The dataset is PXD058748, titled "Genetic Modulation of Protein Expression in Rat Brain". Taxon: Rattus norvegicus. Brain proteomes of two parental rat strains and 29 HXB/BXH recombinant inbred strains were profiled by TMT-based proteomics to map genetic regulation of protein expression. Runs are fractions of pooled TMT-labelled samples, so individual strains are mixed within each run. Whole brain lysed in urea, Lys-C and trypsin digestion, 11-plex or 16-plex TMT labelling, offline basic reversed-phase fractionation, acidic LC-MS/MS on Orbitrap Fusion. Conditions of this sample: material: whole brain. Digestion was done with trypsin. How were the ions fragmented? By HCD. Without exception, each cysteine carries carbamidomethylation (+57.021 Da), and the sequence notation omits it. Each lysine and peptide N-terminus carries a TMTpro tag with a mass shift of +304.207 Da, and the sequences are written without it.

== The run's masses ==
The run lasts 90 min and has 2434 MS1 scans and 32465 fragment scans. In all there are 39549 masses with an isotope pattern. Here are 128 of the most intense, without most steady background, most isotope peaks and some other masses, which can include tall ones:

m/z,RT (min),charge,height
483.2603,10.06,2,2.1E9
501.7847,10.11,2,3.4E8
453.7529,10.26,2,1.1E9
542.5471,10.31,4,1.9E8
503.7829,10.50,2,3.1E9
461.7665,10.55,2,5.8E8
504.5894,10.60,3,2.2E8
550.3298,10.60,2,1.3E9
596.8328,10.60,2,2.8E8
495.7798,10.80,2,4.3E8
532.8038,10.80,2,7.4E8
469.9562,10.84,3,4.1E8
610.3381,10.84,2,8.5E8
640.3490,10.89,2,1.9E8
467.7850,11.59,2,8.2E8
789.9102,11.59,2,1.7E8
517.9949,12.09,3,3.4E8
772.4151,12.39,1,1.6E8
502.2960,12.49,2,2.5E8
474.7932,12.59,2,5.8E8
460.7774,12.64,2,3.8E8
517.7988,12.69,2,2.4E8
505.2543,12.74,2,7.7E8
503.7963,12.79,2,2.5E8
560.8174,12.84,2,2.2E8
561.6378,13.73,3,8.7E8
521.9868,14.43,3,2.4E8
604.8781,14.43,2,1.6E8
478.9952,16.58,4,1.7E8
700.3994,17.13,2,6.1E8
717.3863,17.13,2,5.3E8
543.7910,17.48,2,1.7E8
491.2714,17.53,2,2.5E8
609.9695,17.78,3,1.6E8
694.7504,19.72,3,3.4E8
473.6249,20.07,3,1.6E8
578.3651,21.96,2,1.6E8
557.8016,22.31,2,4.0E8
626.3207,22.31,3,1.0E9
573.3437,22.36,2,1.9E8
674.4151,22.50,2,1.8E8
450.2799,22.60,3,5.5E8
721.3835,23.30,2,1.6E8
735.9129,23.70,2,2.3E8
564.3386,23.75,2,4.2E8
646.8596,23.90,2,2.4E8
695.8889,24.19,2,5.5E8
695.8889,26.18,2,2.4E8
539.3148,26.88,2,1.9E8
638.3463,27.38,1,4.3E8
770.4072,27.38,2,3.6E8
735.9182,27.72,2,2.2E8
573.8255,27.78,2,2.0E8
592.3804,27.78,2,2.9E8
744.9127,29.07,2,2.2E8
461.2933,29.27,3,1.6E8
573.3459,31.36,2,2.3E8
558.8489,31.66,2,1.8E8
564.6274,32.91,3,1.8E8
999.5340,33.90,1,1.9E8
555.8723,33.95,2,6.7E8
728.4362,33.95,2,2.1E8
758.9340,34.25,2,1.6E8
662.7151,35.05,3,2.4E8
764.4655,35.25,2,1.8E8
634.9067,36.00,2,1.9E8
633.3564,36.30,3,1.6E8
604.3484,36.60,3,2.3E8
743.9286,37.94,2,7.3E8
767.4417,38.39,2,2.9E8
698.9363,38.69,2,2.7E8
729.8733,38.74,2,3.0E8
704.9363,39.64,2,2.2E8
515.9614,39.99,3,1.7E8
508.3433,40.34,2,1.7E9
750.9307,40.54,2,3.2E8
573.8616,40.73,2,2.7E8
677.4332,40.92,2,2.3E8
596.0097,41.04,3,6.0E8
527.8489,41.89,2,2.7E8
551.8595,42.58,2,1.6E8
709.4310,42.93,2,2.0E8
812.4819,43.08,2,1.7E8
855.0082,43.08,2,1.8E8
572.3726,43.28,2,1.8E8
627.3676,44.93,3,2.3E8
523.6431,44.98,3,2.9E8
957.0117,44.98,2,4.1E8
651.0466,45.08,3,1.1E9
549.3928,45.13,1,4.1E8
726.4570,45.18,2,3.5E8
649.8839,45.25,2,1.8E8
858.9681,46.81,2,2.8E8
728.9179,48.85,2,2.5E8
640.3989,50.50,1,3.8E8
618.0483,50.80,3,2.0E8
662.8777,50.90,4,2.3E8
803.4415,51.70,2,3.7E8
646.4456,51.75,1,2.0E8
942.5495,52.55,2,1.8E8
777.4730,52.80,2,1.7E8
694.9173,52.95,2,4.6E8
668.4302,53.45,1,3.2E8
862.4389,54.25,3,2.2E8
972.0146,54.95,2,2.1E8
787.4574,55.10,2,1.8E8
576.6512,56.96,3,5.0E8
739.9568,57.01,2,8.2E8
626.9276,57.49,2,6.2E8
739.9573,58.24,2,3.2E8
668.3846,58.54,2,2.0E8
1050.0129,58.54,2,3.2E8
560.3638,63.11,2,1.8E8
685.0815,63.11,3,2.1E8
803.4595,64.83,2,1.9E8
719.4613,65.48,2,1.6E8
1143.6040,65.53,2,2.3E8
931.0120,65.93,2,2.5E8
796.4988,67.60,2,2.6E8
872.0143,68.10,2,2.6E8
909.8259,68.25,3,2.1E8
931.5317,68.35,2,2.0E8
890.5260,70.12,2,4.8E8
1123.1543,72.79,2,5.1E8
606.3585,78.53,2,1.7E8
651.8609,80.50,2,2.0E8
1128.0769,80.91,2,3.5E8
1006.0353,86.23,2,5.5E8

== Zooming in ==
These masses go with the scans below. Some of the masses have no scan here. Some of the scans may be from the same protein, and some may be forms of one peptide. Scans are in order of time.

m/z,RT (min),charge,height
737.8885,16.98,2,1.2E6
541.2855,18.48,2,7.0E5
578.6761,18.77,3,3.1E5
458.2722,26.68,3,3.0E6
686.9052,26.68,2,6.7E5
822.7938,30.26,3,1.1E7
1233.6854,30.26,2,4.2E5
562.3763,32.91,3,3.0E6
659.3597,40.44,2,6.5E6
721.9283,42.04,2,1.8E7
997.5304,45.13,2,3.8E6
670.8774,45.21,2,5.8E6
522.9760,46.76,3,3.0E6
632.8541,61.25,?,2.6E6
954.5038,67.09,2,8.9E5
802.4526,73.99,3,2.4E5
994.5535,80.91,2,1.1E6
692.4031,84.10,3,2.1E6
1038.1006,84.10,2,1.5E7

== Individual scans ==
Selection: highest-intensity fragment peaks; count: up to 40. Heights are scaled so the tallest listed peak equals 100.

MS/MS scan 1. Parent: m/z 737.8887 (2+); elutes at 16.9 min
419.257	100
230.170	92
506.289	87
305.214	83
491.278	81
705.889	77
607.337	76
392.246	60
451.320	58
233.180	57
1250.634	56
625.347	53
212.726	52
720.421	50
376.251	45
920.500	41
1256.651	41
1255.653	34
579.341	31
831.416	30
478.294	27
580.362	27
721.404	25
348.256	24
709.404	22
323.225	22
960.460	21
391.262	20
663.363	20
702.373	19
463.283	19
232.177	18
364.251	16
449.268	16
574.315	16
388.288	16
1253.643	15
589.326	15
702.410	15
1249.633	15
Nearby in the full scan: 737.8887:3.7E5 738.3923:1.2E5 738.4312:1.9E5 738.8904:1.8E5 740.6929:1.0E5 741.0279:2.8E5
Assigned peaks:
451.32 → y1 +K
580.36 → y2 +E
709.40 → y3 +E
491.28 → b2 +GE
920.50 → y5-CH4SO
702.37 → b4-CH4SO
831.42 → b5-CH4SO
960.46 → b6-CH4SO
463.28 → a2
705.89 → parent-CH4SO++
305.21 → whole tag
Top candidate: GEQM[Oxidation]EEK (60%)
Source protein: Similar to tumor necrosis factor receptor superfamily, member 18, isoform CRA_b (Tnfrsf18, A6IUV5), if the peptide is right

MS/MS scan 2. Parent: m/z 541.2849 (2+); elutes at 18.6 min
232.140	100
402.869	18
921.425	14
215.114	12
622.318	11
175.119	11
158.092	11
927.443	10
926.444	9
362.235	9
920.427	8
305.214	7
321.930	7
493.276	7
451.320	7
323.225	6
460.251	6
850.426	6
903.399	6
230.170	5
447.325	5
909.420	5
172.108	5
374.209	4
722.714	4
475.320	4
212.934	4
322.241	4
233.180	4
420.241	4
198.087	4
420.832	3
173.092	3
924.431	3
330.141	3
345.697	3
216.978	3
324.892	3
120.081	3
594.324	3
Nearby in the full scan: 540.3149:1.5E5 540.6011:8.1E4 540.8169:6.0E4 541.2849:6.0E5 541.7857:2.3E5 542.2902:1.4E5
Assigned peaks: nothing assigned
Top candidate: no confident match

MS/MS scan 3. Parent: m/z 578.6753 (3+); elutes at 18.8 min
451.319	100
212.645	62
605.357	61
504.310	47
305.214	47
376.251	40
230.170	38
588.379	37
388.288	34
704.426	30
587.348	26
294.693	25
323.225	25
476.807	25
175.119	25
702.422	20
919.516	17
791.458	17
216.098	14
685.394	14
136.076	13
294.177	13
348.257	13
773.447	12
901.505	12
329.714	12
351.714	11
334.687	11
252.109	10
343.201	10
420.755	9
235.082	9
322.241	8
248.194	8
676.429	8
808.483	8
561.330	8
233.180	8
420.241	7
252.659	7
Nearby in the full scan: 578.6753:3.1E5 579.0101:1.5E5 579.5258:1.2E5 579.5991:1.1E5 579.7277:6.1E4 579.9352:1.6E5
Assigned peaks:
451.32 → y1 +K
588.38 → y2 +H
294.69 → y2++
702.42 → y3 +N
351.71 → y3++
376.25 → b1 +A
504.31 → b2 +Q
605.36 → b3 +T
704.43 → b4 +V
791.46 → b5 +S
919.52 → b6 +Q
685.39 → y3-NH3
343.20 → y3-NH3++
587.35 → b3-H2O
773.45 → b5-H2O
901.51 → b6-H2O
348.26 → a1
676.43 → a4
216.10 → int(SQ)
252.11 → int(NH)
305.21 → whole tag
Top candidate: AQTVSQINHK (99%)
Source protein: Golgi-associated PDZ and coiled-coil motif-containing protein (Gopc, A0A8I5ZTW6)

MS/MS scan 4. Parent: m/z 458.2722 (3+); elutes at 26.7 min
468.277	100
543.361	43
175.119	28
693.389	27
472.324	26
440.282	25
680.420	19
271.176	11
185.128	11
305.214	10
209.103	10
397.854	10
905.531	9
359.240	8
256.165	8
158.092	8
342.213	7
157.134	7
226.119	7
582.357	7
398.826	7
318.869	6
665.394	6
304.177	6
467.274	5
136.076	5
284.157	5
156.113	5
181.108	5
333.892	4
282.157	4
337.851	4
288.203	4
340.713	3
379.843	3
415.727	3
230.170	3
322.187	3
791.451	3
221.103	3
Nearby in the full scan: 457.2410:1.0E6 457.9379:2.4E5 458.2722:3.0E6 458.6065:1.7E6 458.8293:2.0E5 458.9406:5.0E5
Assigned peaks:
175.12 → y1 +R
288.20 → y2 +L
359.24 → y3 +A
472.32 → y4 +L
543.36 → y5 +A
680.42 → y6 +H
340.71 → y6++
905.53 → y8 +PQ
468.28 → b1 +Y
693.39 → b3 +PQ
415.73 → b4++ +H
158.09 → y1-NH3
271.18 → y2-NH3
342.21 → y3-NH3
791.45 → y7-NH3
440.28 → a1
665.39 → a3
157.13 → int(AL-CO)
181.11 → int(HA-CO)
185.13 → int(AL)
209.10 → int(HA)
226.12 → int(PQ)
256.17 → int(ALA)
322.19 → int(HAL)
136.08 → immonium Y
305.21 → whole tag
Top candidate: YPQHALALR (99%)
Source protein: SRC kinase signaling inhibitor 1 (Srcin1, Q9QXY2)

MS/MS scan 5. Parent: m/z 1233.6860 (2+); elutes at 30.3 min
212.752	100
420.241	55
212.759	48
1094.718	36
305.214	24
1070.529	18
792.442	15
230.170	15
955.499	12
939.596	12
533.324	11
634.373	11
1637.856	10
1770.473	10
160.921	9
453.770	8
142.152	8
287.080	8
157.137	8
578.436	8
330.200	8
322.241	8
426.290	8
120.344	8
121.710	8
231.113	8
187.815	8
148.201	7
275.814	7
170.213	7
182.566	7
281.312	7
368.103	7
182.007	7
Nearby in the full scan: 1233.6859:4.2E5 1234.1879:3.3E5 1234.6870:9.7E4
Assigned peaks:
1094.72 → y4
420.24 → b1 +D
533.32 → b2 +I
634.37 → b3 +T
792.44 → b5 +TG
955.50 → b6 +Y
1070.53 → b7 +D
305.21 → whole tag
Top candidate: DITTGYDSSQPNKK (99%)
Source protein: RCG40012, isoform CRA_a (Pgm2l1, A6I6M0)

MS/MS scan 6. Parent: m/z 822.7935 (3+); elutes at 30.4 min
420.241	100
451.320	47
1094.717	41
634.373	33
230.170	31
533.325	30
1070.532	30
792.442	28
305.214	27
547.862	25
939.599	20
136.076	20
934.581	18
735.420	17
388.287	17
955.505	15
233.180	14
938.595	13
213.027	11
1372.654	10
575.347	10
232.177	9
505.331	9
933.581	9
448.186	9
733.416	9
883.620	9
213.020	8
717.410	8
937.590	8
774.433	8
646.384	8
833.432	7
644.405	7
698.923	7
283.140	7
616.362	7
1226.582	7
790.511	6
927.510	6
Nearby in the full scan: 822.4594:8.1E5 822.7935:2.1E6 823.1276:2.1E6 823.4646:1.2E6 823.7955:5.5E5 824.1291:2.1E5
The same neutral mass as scan 5, in a different charge state and at about the same time. Shared peaks include that scan's b1, b2, b3, b5, b6, b7 and y4.
Assigned peaks:
451.32 → y1 +K
883.62 → y2 +K
1094.72 → y4 +PN
547.86 → y4++
698.92 → y7++ +SSQ
420.24 → b1 +D
533.33 → b2 +I
634.37 → b3 +T
735.42 → b4 +T
792.44 → b5 +G
955.51 → b6 +Y
1070.53 → b7 +D
1372.65 → b10 +SSQ
616.36 → b3-H2O
717.41 → b4-H2O
774.43 → b5-H2O
1226.58 → b9-H2O
505.33 → a2
927.51 → a6
644.41 → int(PNK)
136.08 → immonium Y
305.21 → whole tag
Top candidate: DITTGYDSSQPNKK (99%)
Source protein: RCG40012, isoform CRA_a (Pgm2l1, A6I6M0)

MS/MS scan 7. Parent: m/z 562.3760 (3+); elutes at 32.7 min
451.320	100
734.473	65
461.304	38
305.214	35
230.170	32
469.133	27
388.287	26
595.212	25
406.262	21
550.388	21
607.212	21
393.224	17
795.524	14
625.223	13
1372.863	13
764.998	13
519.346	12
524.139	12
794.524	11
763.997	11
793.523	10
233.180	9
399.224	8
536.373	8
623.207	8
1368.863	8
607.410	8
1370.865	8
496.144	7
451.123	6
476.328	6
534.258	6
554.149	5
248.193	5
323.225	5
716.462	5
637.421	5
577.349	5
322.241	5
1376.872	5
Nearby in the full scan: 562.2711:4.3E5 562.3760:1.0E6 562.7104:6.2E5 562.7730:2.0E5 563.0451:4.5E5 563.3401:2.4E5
Assigned peaks:
451.32 → y1 +K
550.39 → y2 +V
637.42 → y3 +S
734.47 → y4 +P
406.26 → b1 +T
519.35 → b2 +L
476.33 → b3++ +K
716.46 → y4-H2O
305.21 → whole tag
Top candidate: TLKPSVK (99%)
Source protein: Serine racemase (Srr, Q76EQ0)

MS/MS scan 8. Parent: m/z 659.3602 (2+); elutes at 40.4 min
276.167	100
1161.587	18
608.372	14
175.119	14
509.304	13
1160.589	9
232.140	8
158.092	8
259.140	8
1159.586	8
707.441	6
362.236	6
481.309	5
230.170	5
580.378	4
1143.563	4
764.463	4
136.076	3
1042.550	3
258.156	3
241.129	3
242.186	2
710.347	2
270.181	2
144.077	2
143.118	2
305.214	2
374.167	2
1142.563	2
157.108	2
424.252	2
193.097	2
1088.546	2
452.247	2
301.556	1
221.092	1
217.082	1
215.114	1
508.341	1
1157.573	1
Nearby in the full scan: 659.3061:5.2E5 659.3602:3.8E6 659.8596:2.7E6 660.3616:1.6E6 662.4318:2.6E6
Assigned peaks:
175.12 → y1 +R
276.17 → y2 +T
710.35 → y6
362.24 → b1 +G
509.30 → b2 +F
608.37 → b3 +V
707.44 → b4 +V
764.46 → b5 +G
1042.55 → b7 +YD
157.11 → y1-H2O
158.09 → y1-NH3
258.16 → y2-H2O
259.14 → y2-NH3
374.17 → y3-NH3
481.31 → a2
580.38 → a3
193.10 → int(GY-CO)
217.08 → int(DT)
221.09 → int(GY)
136.08 → immonium Y
305.21 → whole tag
Top candidate: GFVVGYDTR (99%)
Source protein: RCG40012, isoform CRA_a (Pgm2l1, A6I6M0)

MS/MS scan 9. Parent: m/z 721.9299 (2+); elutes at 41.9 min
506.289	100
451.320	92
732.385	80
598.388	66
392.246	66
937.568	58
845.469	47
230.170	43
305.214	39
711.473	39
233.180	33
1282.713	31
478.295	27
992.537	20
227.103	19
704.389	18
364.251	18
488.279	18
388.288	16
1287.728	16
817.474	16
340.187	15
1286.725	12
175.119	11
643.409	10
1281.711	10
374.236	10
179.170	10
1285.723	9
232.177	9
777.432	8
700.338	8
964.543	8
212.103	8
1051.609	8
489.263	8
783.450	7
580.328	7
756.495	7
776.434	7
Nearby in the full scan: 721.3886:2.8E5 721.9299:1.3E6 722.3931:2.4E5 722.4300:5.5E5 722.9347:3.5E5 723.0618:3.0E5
Assigned peaks:
451.32 → y1 +K
711.47 → y3 +FL
937.57 → y5 +PE
1051.61 → y6 +N
392.25 → b1 +S
506.29 → b2 +N
732.39 → b4 +PE
992.54 → b6 +FL
488.28 → b2-H2O
489.26 → b2-NH3
364.25 → a1
478.30 → a2
704.39 → a4
964.54 → a6
212.10 → int(NP)
227.10 → int(PE)
305.21 → whole tag
Top candidate: SNPEFLK (35%); NSPELFK (25%); NSPEFLK (10%)
These differ by one swap of neighbours.

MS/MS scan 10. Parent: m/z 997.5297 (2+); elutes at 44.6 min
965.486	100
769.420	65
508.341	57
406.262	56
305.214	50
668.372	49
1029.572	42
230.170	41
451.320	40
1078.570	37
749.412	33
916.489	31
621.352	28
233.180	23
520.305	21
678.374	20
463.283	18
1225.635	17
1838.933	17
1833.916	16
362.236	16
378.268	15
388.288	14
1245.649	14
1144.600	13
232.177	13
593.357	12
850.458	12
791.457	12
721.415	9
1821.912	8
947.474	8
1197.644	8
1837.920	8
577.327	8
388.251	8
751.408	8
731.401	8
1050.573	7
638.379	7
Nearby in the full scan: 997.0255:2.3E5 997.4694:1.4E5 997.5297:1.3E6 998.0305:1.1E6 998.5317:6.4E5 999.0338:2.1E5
Assigned peaks:
451.32 → y1 +K
508.34 → y2 +G
668.37 → y3 +C
769.42 → y4 +T
916.49 → y5 +F
1029.57 → y6 +L
1144.60 → y7 +D
1245.65 → y8 +T
406.26 → b1 +T
463.28 → b2 +G
520.31 → b3 +G
621.35 → b4 +T
749.41 → b5 +Q
850.46 → b6 +T
965.49 → b7 +D
1078.57 → b8 +L
1225.64 → b9 +F
751.41 → y4-H2O
731.40 → b5-H2O
947.47 → b7-H2O
378.27 → a1
593.36 → a4
721.42 → a5
1050.57 → a8
1197.64 → a9
305.21 → whole tag
Top candidate: TGGTQTDLFTCGK (99%)
Source protein: Transcription elongation factor A protein 1 (Tcea1, Q4KLL0)

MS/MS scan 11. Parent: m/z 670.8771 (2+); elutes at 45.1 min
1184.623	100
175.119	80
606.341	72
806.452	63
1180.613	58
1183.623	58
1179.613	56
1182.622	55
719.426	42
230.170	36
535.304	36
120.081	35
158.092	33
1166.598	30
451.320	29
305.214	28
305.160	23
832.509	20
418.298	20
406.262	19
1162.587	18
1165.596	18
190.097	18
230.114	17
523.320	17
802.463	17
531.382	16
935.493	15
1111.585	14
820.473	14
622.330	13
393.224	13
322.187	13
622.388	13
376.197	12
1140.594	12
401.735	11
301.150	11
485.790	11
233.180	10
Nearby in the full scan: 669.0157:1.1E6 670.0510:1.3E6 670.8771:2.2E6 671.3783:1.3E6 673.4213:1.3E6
Assigned peaks:
175.12 → y1 +R
322.19 → y2 +F
393.22 → y3 +A
622.33 → y5 +TQ
806.45 → y7 +AL
935.49 → y8 +E
406.26 → b1 +T
535.30 → b2 +E
606.34 → b3 +A
719.43 → b4 +L
820.47 → b5 +T
158.09 → y1-NH3
305.16 → y2-NH3
376.20 → y3-NH3
802.46 → b5-H2O
230.11 → int(TQ)
301.15 → int(TQA)
120.08 → immonium F
305.21 → whole tag
Top candidate: TEALTQAFR (99%)
Source protein: RuvB-like helicase (Ruvbl2, Q4QQS4)

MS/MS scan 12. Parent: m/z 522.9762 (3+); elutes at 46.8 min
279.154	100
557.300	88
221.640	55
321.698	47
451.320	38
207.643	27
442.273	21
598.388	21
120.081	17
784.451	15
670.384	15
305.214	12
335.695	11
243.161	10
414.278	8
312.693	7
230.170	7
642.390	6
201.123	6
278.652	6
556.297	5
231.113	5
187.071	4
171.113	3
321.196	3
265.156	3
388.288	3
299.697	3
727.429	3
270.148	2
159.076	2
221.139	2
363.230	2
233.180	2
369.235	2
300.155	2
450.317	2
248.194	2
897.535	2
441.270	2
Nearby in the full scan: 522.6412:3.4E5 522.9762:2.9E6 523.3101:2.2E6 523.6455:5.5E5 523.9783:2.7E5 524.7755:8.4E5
Assigned peaks:
451.32 → y1 +K
598.39 → y2 +F
299.70 → y2++
727.43 → y3 +E
784.45 → y4 +G
897.54 → y5 +I
442.27 → b1 +H
221.64 → b1++
557.30 → b2 +D
279.15 → b2++
670.38 → b3 +I
335.70 → b3++
270.15 → b2-H2O++
414.28 → a1
642.39 → a3
159.08 → int(GE-CO)
171.11 → int(IG)
187.07 → int(GE)
300.16 → int(IGE)
120.08 → immonium F
305.21 → whole tag
Top candidate: HDIIGEFK (99%)
Source protein: Synaptotagmin-1 (Syt1, P21707)

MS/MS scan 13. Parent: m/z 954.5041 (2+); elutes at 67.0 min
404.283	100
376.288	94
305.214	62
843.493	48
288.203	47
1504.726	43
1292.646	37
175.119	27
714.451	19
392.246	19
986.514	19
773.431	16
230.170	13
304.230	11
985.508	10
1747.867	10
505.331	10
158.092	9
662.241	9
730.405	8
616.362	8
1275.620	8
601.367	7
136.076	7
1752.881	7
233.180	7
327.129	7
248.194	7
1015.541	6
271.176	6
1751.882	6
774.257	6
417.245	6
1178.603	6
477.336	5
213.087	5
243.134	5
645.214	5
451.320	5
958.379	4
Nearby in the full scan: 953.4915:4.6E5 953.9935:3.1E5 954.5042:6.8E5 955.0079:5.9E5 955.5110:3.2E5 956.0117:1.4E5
Assigned peaks:
175.12 → y1 +R
288.20 → y2 +L
417.25 → y3 +E
601.37 → y5 +AI
714.45 → y6 +I
843.49 → y7 +E
1015.54 → y9 +GD
1178.60 → y10 +Y
1292.65 → y11 +N
1504.73 → y13 +PD
404.28 → b1 +V
616.36 → b3 +PD
730.41 → b4 +N
158.09 → y1-NH3
271.18 → y2-NH3
1275.62 → y11-NH3
376.29 → a1
213.09 → int(PD)
243.13 → int(EI)
327.13 → int(PDN)
662.24 → int(PDNYGD)
136.08 → immonium Y
305.21 → whole tag
Top candidate: VPDNYGDEIAIELR (99%)
Source protein: Regulator of nonsense transcripts 1 (Upf1, A0A0U1RS25)

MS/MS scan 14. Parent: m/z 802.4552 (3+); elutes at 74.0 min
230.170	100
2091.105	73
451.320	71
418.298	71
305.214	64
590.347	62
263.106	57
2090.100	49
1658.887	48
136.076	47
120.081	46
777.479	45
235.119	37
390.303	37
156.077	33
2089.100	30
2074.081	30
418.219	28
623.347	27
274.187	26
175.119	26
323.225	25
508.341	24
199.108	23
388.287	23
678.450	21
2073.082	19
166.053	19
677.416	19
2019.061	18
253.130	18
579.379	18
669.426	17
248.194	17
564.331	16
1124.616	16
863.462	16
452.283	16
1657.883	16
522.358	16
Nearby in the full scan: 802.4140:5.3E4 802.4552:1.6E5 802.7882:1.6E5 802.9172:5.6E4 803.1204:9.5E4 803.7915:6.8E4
Assigned peaks:
451.32 → y1 +K
508.34 → y2 +G
579.38 → y3 +A
777.48 → y5 +PT
418.30 → b1 +L
590.35 → b3 +GD
863.46 → b5 +IC
390.30 → a1
120.08 → immonium F
136.08 → immonium Y
305.21 → whole tag
Top candidate: LGDICFSLRYVPTAGK (90%)
Source protein: Synaptotagmin-1 (Syt1, P21707) (or a close relative)

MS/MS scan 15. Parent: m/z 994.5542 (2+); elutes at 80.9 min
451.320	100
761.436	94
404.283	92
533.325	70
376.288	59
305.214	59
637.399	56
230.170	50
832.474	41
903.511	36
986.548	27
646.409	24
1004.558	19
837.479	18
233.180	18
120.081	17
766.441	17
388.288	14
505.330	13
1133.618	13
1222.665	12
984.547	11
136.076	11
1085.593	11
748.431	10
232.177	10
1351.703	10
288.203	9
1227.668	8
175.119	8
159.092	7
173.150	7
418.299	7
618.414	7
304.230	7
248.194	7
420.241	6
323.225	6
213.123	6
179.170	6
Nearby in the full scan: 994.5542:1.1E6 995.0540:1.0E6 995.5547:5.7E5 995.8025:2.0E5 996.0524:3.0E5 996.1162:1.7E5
Assigned peaks:
451.32 → y1 +K
637.40 → y2 +W
766.44 → y3 +E
837.48 → y4 +A
984.55 → y5 +F
1085.59 → y6 +T
1227.67 → y8 +AA
404.28 → b1 +V
533.33 → b2 +E
646.41 → b3 +L
761.44 → b4 +D
832.47 → b5 +A
903.51 → b6 +A
1004.56 → b7 +T
1222.67 → b9 +FA
1351.70 → b10 +E
748.43 → y3-H2O
986.55 → b7-H2O
1133.62 → b8-H2O
376.29 → a1
505.33 → a2
618.41 → a3
120.08 → immonium F
159.09 → immonium W
305.21 → whole tag
Top candidate: VELDAATFAEWK (99%)
Source protein: Alpha-N-acetylgalactosaminidase (Naga, Q66H12)

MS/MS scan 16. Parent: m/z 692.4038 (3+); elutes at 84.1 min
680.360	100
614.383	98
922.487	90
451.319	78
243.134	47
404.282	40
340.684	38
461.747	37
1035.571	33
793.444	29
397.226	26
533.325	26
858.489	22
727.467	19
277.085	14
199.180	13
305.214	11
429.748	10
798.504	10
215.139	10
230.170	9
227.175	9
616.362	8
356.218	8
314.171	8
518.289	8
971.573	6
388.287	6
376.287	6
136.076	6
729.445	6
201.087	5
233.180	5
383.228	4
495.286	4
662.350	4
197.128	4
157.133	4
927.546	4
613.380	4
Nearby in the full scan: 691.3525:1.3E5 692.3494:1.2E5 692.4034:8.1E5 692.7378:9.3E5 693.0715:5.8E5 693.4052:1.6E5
Assigned peaks:
451.32 → y1 +K
614.38 → y2 +Y
727.47 → y3 +I
798.50 → y4 +A
927.55 → y5 +E
404.28 → b1 +V
533.33 → b2 +E
680.36 → b3 +M[Oxidation]
793.44 → b4 +L
922.49 → b5 +E
1035.57 → b6 +I
616.36 → b3-CH4SO
662.35 → b3-H2O
729.45 → b4-CH4SO
858.49 → b5-CH4SO
971.57 → b6-CH4SO
376.29 → a1
199.18 → int(II-CO)
201.09 → int(EA)
215.14 → int(LE-CO)
227.18 → int(II)
243.13 → int(LE)
277.09 → int(EM[Oxidation])
314.17 → int(IEA)
356.22 → int(LEI)
136.08 → immonium Y
305.21 → whole tag
Top candidate: VEM[Oxidation]LEIIEAIYK (99%)
Source protein: Visinin-like protein 1 (Vsnl1, P62762)

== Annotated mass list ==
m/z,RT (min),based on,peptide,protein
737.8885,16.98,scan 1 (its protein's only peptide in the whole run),GEQM[Oxidation]EEK (uncertain),"Tnfrsf18, if the peptide is right (rests on one peptide)"
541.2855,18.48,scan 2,unassigned,-
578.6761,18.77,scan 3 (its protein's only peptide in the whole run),AQTVSQINHK,Gopc (rests on one peptide)
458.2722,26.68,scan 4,YPQHALALR,Srcin1
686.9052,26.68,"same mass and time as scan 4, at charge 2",YPQHALALR,Srcin1
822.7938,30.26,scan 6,DITTGYDSSQPNKK,Pgm2l1
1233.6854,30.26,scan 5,DITTGYDSSQPNKK,Pgm2l1
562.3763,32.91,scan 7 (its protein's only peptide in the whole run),TLKPSVK,Srr (rests on one peptide)
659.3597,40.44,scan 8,GFVVGYDTR,Pgm2l1
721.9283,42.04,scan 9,SNPEFLK (only a guess),-
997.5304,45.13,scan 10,TGGTQTDLFTCGK,Tcea1
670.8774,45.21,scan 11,TEALTQAFR,Ruvbl2
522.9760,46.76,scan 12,HDIIGEFK,Syt1
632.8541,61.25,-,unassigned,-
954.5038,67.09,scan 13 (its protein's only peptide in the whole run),VPDNYGDEIAIELR,Upf1 (rests on one peptide)
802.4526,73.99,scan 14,LGDICFSLRYVPTAGK,Syt1 (or a close relative)
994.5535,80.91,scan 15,VELDAATFAEWK,Naga
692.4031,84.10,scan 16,VEM[Oxidation]LEIIEAIYK,Vsnl1
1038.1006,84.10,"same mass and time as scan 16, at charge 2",VEM[Oxidation]LEIIEAIYK,Vsnl1

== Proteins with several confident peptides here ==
- Scans 5, 6 and 8: 2 peptides of RCG40012, isoform CRA_a (Pgm2l1, A6I6M0). These scans cover residues 110-118 and 529-542 of its 621 residues.
- Scans 12 and 14: 2 peptides of Synaptotagmin-1 (Syt1, P21707). These scans cover residues 237-244 and 273-288 of its 421 residues. 1 of the peptides could also come from a close relative.